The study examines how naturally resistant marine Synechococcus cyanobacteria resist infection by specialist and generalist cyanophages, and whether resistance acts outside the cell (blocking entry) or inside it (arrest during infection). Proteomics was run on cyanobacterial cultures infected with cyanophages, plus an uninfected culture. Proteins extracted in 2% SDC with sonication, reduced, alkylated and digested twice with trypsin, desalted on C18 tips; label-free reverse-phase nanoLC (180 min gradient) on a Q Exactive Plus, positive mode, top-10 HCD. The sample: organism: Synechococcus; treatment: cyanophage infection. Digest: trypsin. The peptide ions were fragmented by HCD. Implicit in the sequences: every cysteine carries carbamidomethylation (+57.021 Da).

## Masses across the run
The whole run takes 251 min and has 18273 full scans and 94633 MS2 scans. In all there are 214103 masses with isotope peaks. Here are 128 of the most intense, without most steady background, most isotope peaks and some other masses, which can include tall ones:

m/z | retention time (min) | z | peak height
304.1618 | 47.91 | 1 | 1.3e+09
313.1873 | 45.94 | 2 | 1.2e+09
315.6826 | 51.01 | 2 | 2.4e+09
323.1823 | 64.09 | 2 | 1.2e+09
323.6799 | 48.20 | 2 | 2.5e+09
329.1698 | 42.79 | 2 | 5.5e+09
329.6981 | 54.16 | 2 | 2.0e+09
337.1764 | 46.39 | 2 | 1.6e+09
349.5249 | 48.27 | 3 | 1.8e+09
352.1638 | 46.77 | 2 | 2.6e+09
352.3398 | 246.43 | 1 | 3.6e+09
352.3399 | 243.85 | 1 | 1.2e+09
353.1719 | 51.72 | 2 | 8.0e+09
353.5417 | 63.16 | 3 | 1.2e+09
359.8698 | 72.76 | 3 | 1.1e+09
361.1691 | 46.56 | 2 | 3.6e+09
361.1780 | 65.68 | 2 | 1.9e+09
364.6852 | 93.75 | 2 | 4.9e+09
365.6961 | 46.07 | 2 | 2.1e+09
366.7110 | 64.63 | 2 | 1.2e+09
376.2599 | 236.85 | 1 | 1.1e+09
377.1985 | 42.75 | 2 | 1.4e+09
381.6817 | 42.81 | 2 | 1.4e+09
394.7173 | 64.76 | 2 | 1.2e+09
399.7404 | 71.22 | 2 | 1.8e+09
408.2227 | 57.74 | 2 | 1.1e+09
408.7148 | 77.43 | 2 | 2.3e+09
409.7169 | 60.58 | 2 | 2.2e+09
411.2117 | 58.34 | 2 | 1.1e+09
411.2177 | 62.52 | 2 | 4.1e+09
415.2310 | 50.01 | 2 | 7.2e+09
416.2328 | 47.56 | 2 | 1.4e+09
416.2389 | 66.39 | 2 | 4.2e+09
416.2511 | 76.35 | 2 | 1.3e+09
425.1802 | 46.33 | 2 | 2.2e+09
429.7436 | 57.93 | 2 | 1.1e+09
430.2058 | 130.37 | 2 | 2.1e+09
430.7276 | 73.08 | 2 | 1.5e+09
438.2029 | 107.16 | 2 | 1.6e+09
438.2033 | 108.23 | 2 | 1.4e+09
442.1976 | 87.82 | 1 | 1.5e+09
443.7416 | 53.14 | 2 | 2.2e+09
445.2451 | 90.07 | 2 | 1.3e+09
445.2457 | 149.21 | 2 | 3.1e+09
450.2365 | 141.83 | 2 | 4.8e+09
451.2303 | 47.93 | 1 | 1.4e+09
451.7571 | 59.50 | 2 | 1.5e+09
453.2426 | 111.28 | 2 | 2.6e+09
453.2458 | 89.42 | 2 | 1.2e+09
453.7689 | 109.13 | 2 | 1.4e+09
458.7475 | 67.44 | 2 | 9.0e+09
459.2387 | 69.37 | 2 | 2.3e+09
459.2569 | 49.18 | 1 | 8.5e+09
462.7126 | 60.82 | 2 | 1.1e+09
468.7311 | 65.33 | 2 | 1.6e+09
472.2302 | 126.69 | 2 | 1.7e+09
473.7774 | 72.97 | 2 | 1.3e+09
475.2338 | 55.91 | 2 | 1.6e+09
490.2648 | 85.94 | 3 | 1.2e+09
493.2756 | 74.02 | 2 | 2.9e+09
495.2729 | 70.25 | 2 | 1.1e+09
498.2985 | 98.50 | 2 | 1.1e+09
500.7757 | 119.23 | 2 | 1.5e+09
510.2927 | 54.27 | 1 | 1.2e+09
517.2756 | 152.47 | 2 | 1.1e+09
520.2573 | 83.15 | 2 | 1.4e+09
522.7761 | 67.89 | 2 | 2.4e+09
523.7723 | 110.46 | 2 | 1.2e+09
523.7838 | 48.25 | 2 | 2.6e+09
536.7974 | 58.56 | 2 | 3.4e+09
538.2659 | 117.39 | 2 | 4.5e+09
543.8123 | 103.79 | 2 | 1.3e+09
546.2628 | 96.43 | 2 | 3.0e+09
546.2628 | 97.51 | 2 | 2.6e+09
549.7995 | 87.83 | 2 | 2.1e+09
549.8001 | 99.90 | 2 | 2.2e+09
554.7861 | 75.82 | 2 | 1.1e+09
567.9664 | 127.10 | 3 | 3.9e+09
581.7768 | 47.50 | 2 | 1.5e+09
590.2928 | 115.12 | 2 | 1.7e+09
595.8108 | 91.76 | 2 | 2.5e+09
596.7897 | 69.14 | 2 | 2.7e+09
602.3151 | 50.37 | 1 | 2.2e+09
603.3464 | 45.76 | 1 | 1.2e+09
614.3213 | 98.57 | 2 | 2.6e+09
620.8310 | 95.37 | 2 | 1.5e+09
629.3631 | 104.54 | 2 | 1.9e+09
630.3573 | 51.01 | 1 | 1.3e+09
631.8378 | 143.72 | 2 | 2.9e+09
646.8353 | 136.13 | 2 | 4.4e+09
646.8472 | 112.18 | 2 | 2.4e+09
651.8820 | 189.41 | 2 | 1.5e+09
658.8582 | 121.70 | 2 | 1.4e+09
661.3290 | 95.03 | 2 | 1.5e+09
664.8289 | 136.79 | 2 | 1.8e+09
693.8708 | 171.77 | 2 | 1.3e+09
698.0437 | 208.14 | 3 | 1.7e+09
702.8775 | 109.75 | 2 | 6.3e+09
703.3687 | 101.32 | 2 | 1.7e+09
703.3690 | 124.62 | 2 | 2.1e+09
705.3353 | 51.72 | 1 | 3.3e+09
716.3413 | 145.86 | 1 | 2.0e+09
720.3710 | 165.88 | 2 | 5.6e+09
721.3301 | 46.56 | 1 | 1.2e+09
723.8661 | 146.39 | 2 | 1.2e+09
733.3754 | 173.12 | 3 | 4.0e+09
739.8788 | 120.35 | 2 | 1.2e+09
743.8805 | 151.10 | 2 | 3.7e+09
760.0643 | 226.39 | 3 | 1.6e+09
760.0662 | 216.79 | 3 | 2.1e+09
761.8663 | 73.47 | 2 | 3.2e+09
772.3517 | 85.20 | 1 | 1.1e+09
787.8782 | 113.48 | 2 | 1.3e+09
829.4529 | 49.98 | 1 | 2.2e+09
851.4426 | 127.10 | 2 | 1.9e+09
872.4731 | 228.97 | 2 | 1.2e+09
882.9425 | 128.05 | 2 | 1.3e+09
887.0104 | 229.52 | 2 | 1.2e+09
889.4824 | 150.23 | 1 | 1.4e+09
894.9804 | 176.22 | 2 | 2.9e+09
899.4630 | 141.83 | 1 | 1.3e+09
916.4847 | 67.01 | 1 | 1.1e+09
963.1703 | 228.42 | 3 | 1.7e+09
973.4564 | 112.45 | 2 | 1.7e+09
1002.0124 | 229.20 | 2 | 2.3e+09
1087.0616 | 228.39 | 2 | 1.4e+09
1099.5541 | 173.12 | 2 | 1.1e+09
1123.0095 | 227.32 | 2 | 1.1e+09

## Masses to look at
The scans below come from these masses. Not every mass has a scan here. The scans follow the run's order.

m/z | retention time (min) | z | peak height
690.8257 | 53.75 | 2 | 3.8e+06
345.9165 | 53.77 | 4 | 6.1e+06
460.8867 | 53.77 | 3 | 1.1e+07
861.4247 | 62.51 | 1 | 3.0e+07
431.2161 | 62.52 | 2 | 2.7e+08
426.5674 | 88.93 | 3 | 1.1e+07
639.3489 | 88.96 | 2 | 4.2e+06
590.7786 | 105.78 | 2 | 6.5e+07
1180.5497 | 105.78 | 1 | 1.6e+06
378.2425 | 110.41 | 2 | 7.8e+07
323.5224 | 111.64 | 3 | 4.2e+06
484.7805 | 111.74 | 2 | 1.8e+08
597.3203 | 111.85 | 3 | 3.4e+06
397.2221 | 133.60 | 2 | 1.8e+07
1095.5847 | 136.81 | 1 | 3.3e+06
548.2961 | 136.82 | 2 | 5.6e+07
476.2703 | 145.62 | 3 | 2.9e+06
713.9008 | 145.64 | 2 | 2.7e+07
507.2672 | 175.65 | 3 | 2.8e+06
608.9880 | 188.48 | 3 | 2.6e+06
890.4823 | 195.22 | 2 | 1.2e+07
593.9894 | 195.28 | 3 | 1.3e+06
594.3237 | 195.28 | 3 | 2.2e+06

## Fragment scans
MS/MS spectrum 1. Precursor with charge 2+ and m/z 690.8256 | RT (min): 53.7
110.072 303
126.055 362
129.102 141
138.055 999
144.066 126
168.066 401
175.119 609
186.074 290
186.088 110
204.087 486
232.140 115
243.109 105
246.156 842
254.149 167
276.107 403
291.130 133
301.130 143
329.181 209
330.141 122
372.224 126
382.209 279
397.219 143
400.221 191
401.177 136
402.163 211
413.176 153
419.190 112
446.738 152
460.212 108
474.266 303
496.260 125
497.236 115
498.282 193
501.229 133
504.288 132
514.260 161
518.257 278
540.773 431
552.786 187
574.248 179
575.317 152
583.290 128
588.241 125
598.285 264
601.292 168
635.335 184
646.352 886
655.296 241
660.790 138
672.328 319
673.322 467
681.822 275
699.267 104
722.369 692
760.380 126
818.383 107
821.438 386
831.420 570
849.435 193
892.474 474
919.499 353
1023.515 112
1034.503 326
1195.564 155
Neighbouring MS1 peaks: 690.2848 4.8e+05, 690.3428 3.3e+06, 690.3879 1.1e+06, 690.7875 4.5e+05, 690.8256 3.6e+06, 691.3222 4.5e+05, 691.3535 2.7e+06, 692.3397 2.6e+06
Annotation: y1 at 175.12; y4 at 498.28; y5 at 635.34; y6 at 722.37; y7 at 821.44; y8 at 892.47; y8 2+ at 446.74; y9 at 1023.52; y10 2+ at 540.77; y11 at 1195.56; y11 2+ at 598.29; b2 at 186.09; precursor-H2O 2+ at 681.82; imm. H at 110.07
Best candidate: ANN(deam)GMAVSHSHVR
Reliability: 99%
Other candidates: -

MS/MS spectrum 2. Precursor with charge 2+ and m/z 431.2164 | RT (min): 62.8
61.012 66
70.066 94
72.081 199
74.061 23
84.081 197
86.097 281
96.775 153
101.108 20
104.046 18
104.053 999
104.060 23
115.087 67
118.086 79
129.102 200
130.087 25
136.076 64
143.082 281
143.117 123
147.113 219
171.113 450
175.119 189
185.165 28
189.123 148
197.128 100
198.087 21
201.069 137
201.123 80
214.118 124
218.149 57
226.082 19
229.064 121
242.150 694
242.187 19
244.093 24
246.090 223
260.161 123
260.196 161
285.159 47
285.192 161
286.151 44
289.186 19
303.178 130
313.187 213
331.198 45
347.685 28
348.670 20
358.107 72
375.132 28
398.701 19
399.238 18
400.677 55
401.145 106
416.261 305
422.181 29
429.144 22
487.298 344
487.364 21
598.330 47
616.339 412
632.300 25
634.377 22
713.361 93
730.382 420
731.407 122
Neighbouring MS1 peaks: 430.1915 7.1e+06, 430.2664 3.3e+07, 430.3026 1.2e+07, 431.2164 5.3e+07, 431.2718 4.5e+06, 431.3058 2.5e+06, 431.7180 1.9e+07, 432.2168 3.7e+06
Annotation: y1 at 175.12; y2 at 303.18; y3 at 416.26; y4 at 487.30; y5 at 616.34; y6 at 730.38; b2 at 246.09; b3 at 375.13; y2-NH3 at 286.15; y3-NH3 at 399.24; y5-H2O at 598.33; y6-NH3 at 713.36; b2-NH3 at 229.06; b3-NH3 at 358.11; b4-NH3 at 429.14; internal-NE-H2O at 226.08; internal-LQ at 242.15; internal-NE at 244.09; internal-ALQ at 313.19; imm. L/I at 86.10; imm. M at 104.05
Best candidate: MNEALQR
Reliability: 99%
Other candidates: -

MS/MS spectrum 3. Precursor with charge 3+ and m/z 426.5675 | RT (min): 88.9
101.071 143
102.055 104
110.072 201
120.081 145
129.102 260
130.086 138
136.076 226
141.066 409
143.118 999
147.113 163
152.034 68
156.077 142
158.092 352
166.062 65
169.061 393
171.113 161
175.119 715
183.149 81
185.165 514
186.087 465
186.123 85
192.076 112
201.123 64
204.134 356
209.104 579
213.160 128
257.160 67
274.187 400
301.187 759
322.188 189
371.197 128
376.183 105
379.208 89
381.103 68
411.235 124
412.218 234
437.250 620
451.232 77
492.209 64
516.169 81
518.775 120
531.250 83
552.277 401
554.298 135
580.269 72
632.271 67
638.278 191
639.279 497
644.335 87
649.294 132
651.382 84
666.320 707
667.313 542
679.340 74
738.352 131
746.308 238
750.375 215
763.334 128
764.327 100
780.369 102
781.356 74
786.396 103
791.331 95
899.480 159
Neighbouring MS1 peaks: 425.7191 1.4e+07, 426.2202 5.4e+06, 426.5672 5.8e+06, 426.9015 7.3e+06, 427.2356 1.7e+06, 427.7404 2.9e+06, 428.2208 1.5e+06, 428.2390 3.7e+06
Annotation: y1 at 147.11; y2 at 204.13; y3 at 301.19; y7 at 786.40; y8 at 899.48; y9 2+ at 518.78; y10 2+ at 554.30; b2 at 171.11; b4 at 379.21; b7 at 750.38; y1-H2O at 129.10; y1-NH3 at 130.09; y2-H2O at 186.12; y4-H2O at 411.24; y4-NH3 at 412.22; a2 at 143.12; internal-IAH at 322.19; internal-AHIE at 451.23; imm. Q at 101.07; imm. E at 102.06; imm. H at 110.07
Best candidate: GIAHIEEVQPGK
Reliability: 99%
Other candidates: -

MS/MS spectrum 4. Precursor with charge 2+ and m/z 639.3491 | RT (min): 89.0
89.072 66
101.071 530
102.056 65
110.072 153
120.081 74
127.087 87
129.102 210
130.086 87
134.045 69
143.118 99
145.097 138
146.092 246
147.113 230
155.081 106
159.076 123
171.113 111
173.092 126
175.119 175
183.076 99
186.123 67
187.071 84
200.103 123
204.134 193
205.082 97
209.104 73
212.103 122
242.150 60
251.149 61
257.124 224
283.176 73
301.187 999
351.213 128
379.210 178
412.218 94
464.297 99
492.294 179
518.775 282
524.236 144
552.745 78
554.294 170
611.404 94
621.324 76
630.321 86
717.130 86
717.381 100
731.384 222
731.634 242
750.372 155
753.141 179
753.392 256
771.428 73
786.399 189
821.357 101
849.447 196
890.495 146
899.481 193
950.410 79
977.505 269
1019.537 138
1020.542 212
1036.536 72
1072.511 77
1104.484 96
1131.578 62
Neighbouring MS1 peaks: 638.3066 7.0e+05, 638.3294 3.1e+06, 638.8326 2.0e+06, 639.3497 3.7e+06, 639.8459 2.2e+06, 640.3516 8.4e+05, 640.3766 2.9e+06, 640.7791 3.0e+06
The same neutral mass as scan 3, at another charge and at about the same time. Shared peaks include scan 3's b7, y1, y2, y3, y7, y8, y9 2+ and y10 2+.
Annotation: y1 at 147.11; y2 at 204.13; y3 at 301.19; y7 at 786.40; y8 at 899.48; y9 at 1036.54; y9 2+ at 518.78; y10 2+ at 554.29; b2 at 171.11; b3 at 242.15; b4 at 379.21; b5 at 492.29; b7 at 750.37; b8 at 849.45; b9 at 977.51; b11 at 1131.58; y1-H2O at 129.10; y1-NH3 at 130.09; y2-H2O at 186.12; y3-H2O at 283.18; y4-NH3 at 412.22; a2 at 143.12; a4 at 351.21; a5 at 464.30; internal-PG-CO at 127.09; internal-PG at 155.08; internal-AH at 209.10; internal-HI at 251.15; imm. Q at 101.07; imm. E at 102.06; imm. H at 110.07
Best candidate: GIAHIEEVQPGK
Reliability: 99%
Other candidates: -

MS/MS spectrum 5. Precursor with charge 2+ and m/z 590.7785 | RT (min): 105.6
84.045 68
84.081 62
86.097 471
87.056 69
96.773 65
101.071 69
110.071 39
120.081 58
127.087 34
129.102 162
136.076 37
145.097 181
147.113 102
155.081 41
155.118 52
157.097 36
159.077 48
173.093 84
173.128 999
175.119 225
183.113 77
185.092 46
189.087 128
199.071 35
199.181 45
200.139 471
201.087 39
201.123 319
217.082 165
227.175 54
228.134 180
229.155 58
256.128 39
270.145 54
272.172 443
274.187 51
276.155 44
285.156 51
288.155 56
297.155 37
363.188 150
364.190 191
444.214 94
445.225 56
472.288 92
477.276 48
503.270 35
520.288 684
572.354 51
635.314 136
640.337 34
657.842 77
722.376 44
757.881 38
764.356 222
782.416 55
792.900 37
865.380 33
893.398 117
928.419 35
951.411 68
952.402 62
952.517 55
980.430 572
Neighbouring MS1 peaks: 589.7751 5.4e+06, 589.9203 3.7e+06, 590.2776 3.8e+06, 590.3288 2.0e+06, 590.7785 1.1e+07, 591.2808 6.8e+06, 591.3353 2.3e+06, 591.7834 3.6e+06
Annotation: y1 at 175.12; y4 at 520.29; y5 at 635.31; y6 at 764.36; y7 at 893.40; y8 at 980.43; b2 at 201.12; b3 at 288.16; b2-H2O at 183.11; b3-H2O at 270.15; a2 at 173.13; internal-SE-CO at 189.09; internal-SE-H2O at 199.07; internal-SE at 217.08; imm. E-H2O at 84.05; imm. L/I at 86.10; imm. F at 120.08
Best candidate: SLSEEDPTFR
Reliability: 99%
Other candidates: -

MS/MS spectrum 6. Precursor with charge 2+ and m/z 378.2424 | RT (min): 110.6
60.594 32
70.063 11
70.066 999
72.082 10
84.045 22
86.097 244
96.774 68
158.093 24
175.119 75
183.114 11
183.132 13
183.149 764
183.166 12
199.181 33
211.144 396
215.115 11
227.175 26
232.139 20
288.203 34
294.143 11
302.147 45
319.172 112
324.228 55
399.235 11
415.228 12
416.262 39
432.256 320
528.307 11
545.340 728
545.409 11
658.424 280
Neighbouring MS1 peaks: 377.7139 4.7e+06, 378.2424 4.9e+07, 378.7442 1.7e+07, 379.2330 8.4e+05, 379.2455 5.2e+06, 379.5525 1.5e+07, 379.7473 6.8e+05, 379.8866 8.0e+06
Annotation: y1 at 175.12; y2 at 232.14; y3 at 319.17; y4 at 432.26; y5 at 545.34; y6 at 658.42; b2 at 211.14; b3 at 324.23; y1-NH3 at 158.09; y2-NH3 at 215.12; y3-NH3 at 302.15; y4-NH3 at 415.23; a2 at 183.15; internal-LL-CO at 199.18; internal-LL at 227.18; imm. P at 70.07; imm. L/I at 86.10
Best candidate: PLLLSGR
Reliability: 45%
Other candidates: PIILSGR (prob. 45%)
Leucine and isoleucine cannot be told apart here.

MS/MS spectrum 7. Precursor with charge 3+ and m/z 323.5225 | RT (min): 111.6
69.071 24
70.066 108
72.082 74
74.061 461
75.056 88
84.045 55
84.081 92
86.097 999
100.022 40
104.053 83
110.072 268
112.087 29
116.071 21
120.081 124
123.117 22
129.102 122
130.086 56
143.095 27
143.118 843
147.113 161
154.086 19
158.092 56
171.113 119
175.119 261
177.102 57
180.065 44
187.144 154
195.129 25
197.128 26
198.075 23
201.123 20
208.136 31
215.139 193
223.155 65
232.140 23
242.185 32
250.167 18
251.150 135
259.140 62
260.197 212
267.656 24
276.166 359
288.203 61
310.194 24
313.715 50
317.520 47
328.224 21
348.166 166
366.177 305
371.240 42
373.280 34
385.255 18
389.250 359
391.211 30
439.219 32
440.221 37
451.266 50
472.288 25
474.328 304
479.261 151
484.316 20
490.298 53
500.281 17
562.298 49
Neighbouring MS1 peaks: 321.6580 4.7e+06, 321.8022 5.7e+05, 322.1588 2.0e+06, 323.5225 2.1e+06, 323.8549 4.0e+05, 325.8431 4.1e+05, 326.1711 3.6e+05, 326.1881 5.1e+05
Annotation: y1 at 175.12; y2 at 276.17; y3 at 389.25; y3 2+ at 195.13; y4 at 490.30; b2 at 251.15; b3 at 366.18; b4 at 479.26; y1-NH3 at 158.09; y2-NH3 at 259.14; y3-H2O at 371.24; y4-H2O at 472.29; b3-H2O at 348.17; b5-H2O at 562.30; a2 at 223.16; a4 at 451.27; precursor-H2O 3+ at 317.52; internal-LT-CO at 187.14; internal-LT-H2O at 197.13; internal-LT at 215.14; internal-LTL at 328.22; imm. T at 74.06; imm. L/I at 86.10; imm. H at 110.07; imm. R-NH3 at 112.09
Best candidate: HLDLTLTR
Reliability: 99%
Other candidates: -

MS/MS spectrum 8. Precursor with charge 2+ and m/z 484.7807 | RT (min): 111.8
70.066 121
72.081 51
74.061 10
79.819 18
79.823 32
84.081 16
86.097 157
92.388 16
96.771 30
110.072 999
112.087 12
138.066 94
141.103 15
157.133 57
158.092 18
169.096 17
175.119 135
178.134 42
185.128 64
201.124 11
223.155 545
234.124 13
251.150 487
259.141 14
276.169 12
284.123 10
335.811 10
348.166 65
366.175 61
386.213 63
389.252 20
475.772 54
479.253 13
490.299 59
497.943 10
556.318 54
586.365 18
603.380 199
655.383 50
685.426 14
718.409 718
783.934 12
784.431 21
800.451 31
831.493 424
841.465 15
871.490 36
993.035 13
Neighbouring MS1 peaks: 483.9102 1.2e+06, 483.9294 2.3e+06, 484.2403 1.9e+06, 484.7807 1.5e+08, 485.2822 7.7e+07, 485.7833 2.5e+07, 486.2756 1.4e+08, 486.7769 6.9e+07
Same neutral mass as scan 7, in a different charge state and at about the same time. Shared peaks include that scan's b2, b3, b4, y1, y2, y3 and y4.
Annotation: y1 at 175.12; y2 at 276.17; y3 at 389.25; y4 at 490.30; y5 at 603.38; y6 at 718.41; y7 at 831.49; b2 at 251.15; b3 at 366.18; b4 at 479.25; y1-NH3 at 158.09; y2-NH3 at 259.14; y5-NH3 at 586.37; b3-H2O at 348.17; a2 at 223.16; precursor-H2O 2+ at 475.77; imm. T at 74.06; imm. L/I at 86.10; imm. H at 110.07; imm. R-NH3 at 112.09
Best candidate: HLDLTLTR
Reliability: 99%
Other candidates: -

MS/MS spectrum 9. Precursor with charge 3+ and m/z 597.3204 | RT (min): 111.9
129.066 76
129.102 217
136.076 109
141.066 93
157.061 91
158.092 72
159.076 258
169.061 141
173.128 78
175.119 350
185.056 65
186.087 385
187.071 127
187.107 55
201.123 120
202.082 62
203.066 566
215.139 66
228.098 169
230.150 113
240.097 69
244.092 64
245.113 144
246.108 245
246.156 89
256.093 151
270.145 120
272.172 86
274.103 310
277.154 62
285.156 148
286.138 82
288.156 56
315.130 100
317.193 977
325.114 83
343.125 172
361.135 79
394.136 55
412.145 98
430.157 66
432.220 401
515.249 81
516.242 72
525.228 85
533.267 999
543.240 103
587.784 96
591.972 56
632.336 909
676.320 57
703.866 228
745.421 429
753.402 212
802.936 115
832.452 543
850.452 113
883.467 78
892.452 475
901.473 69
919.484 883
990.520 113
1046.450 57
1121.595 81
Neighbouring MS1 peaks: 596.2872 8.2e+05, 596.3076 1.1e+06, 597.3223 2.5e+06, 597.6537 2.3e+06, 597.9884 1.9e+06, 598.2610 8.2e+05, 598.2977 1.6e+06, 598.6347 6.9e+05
Annotation: y1 at 175.12; y7 at 892.45; y9 at 1121.60; y12 2+ at 703.87; y13 2+ at 753.40; y14 2+ at 802.94; b2 at 186.09; b3 at 285.16; b2-NH3 at 169.06; a2 at 158.09; imm. Y at 136.08
Best candidate: GQVVGEVTKPETINYR
Reliability: 90%
Other candidates: -

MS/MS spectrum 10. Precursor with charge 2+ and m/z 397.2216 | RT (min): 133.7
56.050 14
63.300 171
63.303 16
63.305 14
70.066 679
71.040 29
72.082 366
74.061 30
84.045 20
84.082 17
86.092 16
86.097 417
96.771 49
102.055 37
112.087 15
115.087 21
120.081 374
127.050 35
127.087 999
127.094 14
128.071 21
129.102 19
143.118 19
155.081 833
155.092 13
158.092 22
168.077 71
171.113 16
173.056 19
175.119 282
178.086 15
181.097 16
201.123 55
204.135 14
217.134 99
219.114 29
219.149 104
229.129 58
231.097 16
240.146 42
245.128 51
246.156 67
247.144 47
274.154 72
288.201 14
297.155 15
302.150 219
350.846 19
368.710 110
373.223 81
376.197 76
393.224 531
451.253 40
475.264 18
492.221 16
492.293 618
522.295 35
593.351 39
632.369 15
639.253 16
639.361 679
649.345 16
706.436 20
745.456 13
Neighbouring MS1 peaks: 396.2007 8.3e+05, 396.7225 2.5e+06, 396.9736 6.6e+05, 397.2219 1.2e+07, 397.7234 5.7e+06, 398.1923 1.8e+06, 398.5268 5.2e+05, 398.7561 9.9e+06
Annotation: y1 at 175.12; y2 at 246.16; y3 at 393.22; y4 at 492.29; y5 at 639.36; y6 2+ at 368.71; b2 at 155.08; b3 at 302.15; y1-NH3 at 158.09; y2-NH3 at 229.13; y3-NH3 at 376.20; y4-NH3 at 475.26; a2 at 127.09; a3 at 274.15; internal-PF-CO at 217.13; internal-FA at 219.11; internal-FV-CO at 219.15; internal-PF at 245.13; internal-FV at 247.14; imm. P at 70.07; imm. V at 72.08; imm. R-NH3 at 112.09; imm. F at 120.08
Best candidate: GPFVFAR
Reliability: 99%
Other candidates: -

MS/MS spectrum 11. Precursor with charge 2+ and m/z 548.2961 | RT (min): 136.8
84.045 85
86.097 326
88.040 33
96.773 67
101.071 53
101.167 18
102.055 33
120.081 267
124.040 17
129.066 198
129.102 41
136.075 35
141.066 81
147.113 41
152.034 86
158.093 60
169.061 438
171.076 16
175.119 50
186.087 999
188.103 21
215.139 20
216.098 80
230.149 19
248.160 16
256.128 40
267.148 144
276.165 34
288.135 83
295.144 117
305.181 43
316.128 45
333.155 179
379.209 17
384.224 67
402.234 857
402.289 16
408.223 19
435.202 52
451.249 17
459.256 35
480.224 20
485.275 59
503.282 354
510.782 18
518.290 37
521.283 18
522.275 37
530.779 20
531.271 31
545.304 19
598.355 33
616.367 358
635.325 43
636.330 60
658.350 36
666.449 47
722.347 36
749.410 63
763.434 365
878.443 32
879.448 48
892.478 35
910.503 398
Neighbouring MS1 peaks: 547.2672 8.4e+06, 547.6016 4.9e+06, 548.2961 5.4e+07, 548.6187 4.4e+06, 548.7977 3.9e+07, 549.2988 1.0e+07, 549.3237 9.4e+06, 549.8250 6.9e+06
Annotation: y1 at 147.11; y2 at 248.16; y3 at 305.18; y4 at 402.23; y5 at 503.28; y6 at 616.37; y7 at 763.43; y8 at 910.50; b2 at 186.09; b3 at 333.16; b4 at 480.22; y1-H2O at 129.10; y2-H2O at 230.15; y4-H2O at 384.22; y5-H2O at 485.28; y6-H2O at 598.36; y9-H2O 2+ at 510.78; b2-NH3 at 169.06; b3-NH3 at 316.13; a2 at 158.09; internal-IT at 215.14; internal-TPG at 256.13; internal-FF-CO at 267.15; internal-FF at 295.14; imm. Q-NH3 at 84.05; imm. L/I at 86.10; imm. Q at 101.07; imm. F at 120.08
Best candidate: GQFFITPGTK
Reliability: 99%
Other candidates: -

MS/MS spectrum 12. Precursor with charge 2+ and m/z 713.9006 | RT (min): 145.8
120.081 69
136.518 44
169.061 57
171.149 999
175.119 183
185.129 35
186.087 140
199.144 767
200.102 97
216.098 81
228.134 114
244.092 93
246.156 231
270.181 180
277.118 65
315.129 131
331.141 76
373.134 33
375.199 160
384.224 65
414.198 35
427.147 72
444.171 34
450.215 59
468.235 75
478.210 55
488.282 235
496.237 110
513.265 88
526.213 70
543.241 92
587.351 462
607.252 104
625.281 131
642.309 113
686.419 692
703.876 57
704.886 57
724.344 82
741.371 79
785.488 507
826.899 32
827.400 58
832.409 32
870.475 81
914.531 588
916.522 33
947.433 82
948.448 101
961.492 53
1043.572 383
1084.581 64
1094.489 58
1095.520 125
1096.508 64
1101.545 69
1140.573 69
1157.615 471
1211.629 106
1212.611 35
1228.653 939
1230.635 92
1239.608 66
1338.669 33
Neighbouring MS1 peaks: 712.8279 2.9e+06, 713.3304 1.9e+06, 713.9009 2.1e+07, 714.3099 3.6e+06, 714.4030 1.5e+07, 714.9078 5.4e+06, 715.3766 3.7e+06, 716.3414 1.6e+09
Annotation: y1 at 175.12; y2 at 246.16; y3 at 375.20; y4 at 488.28; y5 at 587.35; y6 at 686.42; y7 at 785.49; y8 at 914.53; y9 at 1043.57; y10 at 1157.62; y11 at 1228.65; b2 at 199.14; b3 at 270.18; b4 at 384.22; b5 at 513.27; b6 at 642.31; b7 at 741.37; y11-NH3 at 1211.63; b5-NH3 at 496.24; b6-NH3 at 625.28; b7-NH3 at 724.34; a2 at 171.15; precursor-H2O 2+ at 704.89; internal-AN at 186.09; internal-NE-CO at 216.10; internal-NE at 244.09; internal-ANE at 315.13; internal-NEE at 373.13; internal-VANE at 414.20; internal-ANEE at 444.17
Best candidate: VVANEEVVVLEAR
Reliability: 99%
Other candidates: -

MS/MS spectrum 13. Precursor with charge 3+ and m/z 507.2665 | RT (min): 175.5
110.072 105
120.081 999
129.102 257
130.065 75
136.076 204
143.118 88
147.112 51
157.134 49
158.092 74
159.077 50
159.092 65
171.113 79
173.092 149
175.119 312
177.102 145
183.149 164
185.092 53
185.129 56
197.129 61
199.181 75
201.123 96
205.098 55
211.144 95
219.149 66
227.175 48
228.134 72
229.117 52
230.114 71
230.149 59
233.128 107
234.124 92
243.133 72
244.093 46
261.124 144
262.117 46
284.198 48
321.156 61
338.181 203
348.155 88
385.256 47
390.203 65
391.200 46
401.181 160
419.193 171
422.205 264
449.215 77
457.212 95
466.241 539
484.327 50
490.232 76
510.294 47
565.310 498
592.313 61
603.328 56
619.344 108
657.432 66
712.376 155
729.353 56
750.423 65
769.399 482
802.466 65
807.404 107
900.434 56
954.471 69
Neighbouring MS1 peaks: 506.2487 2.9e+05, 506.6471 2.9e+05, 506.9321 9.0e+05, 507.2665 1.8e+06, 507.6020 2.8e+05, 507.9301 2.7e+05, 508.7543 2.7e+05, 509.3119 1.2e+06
Annotation: y1 at 175.12; y2 at 338.18; y3 at 466.24; y4 at 565.31; y5 at 712.38; y6 at 769.40; y7 at 900.43; b2 at 230.15; b5 at 619.34; b7 at 807.40; b8 at 954.47; y1-NH3 at 158.09; y2-NH3 at 321.16; y3-NH3 at 449.22; internal-GF-CO at 177.10; internal-GF at 205.10; internal-VQ at 228.13; internal-LE at 243.13; internal-LEF at 390.20; internal-VQY at 391.20; imm. F at 120.08; imm. Y at 136.08
Best candidate: TKLEFMGFVQYR at M+1
Reliability: 98%
Other candidates: -

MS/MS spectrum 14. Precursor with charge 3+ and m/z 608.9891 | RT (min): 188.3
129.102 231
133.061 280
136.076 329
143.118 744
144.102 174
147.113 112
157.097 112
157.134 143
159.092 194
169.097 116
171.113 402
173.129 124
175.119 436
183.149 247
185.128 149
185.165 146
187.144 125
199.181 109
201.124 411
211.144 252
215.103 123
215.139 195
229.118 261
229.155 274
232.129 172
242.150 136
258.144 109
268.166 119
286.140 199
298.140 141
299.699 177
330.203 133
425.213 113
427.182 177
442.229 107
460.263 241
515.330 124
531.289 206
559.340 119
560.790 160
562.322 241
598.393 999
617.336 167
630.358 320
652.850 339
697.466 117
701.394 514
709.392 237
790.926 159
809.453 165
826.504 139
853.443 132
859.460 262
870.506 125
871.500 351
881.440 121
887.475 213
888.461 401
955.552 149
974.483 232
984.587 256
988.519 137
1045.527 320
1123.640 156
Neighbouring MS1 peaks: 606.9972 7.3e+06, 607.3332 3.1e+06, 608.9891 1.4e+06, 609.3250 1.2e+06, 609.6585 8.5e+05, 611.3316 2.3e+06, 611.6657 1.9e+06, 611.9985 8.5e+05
Annotation: y1 at 147.11; y5 at 598.39; y5 2+ at 299.70; y6 at 697.47; y7 at 826.50; y8 at 955.55; y10 at 1123.64; y10 2+ at 562.32; b3 at 286.14; b5 at 442.23; y1-H2O at 129.10; a3 at 258.14
Best candidate: GDLGVEMPAEEVPLLQK
Reliability: 99%
Other candidates: -

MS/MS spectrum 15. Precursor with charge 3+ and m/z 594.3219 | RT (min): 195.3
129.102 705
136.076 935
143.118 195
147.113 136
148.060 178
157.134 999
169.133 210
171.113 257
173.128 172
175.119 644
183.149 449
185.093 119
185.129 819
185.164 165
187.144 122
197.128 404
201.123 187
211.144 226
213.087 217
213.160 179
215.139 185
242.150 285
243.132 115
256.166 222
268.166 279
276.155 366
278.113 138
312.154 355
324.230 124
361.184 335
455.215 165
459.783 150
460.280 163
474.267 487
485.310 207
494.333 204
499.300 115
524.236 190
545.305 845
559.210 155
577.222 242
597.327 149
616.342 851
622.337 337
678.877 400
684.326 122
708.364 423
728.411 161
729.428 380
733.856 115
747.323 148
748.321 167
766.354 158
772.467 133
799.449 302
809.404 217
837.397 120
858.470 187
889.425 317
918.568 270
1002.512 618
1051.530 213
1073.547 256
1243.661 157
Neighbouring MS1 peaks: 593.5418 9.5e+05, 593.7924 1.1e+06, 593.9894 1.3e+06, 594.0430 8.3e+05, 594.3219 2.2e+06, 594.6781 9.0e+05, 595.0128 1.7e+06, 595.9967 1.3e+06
Annotation: y1 at 175.12; y3 at 361.18; y4 at 474.27; y5 at 545.31; y6 at 616.34; y7 at 729.43; y8 at 858.47; b2 at 215.14; b6 at 597.33; b8 at 809.40; b10 at 1051.53; b2-H2O at 197.13; b3-H2O at 268.17; a2 at 187.14; internal-LAA at 256.17; internal-PVD at 312.15; internal-PDLE at 455.22; internal-PVDPD at 524.24
Best candidate: ITAPVDPDLELAAIADR at M+1
Reliability: 99%
Other candidates: -

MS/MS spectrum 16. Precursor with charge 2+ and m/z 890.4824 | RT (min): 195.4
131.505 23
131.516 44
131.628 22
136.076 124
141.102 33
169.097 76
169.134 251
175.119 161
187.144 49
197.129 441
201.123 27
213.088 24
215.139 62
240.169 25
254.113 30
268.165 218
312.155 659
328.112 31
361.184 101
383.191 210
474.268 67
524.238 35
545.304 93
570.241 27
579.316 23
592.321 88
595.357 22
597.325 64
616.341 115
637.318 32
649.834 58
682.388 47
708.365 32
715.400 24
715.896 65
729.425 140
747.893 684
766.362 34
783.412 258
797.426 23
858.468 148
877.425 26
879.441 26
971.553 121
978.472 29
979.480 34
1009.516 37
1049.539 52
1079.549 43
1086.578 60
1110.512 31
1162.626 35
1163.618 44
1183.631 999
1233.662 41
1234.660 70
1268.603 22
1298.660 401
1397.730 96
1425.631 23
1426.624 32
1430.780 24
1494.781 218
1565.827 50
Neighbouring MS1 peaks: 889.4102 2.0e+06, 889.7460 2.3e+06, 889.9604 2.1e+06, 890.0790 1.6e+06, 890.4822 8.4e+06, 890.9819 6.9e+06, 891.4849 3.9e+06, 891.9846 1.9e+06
Annotation: y1 at 175.12; y3 at 361.18; y4 at 474.27; y5 at 545.30; y6 at 616.34; y7 at 729.43; y8 at 858.47; y9 at 971.55; y10 at 1086.58; y11 at 1183.63; y11 2+ at 592.32; y12 at 1298.66; y12 2+ at 649.83; y13 at 1397.73; y14 at 1494.78; y14 2+ at 747.89; y15 at 1565.83; y15 2+ at 783.41; b2 at 215.14; b6 at 597.33; b2-H2O at 197.13; b3-H2O at 268.17; b6-H2O at 579.32; a2 at 187.14; internal-AP-CO at 141.10; internal-AP at 169.10; internal-DP at 213.09; internal-PVD at 312.16; internal-DPD at 328.11; internal-APVD at 383.19; internal-PVDPD at 524.24; internal-PVDPDL at 637.32
Best candidate: ITAPVDPDLELAAIADR
Reliability: 99%
Other candidates: -

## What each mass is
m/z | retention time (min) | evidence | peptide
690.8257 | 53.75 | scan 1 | ANN(deam)GMAVSHSHVR
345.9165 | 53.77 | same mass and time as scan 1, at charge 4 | ANN(deam)GMAVSHSHVR
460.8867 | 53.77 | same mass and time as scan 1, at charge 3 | ANN(deam)GMAVSHSHVR
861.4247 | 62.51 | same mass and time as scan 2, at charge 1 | MNEALQR
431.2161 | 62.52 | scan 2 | MNEALQR
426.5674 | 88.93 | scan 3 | GIAHIEEVQPGK
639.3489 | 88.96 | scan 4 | GIAHIEEVQPGK
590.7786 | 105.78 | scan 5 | SLSEEDPTFR
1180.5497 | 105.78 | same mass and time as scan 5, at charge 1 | SLSEEDPTFR
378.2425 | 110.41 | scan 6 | PLLLSGR (I or L uncertain)
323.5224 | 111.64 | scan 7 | HLDLTLTR
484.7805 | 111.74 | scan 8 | HLDLTLTR
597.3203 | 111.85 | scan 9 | GQVVGEVTKPETINYR
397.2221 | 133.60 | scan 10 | GPFVFAR
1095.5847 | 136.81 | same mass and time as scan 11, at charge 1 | GQFFITPGTK
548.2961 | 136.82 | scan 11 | GQFFITPGTK
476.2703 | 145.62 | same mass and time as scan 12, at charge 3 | VVANEEVVVLEAR
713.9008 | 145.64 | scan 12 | VVANEEVVVLEAR
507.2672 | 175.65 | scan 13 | TKLEFMGFVQYR at M+1
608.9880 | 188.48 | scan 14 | GDLGVEMPAEEVPLLQK
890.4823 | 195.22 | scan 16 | ITAPVDPDLELAAIADR
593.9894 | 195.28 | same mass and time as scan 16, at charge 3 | ITAPVDPDLELAAIADR
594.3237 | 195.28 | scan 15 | ITAPVDPDLELAAIADR at M+1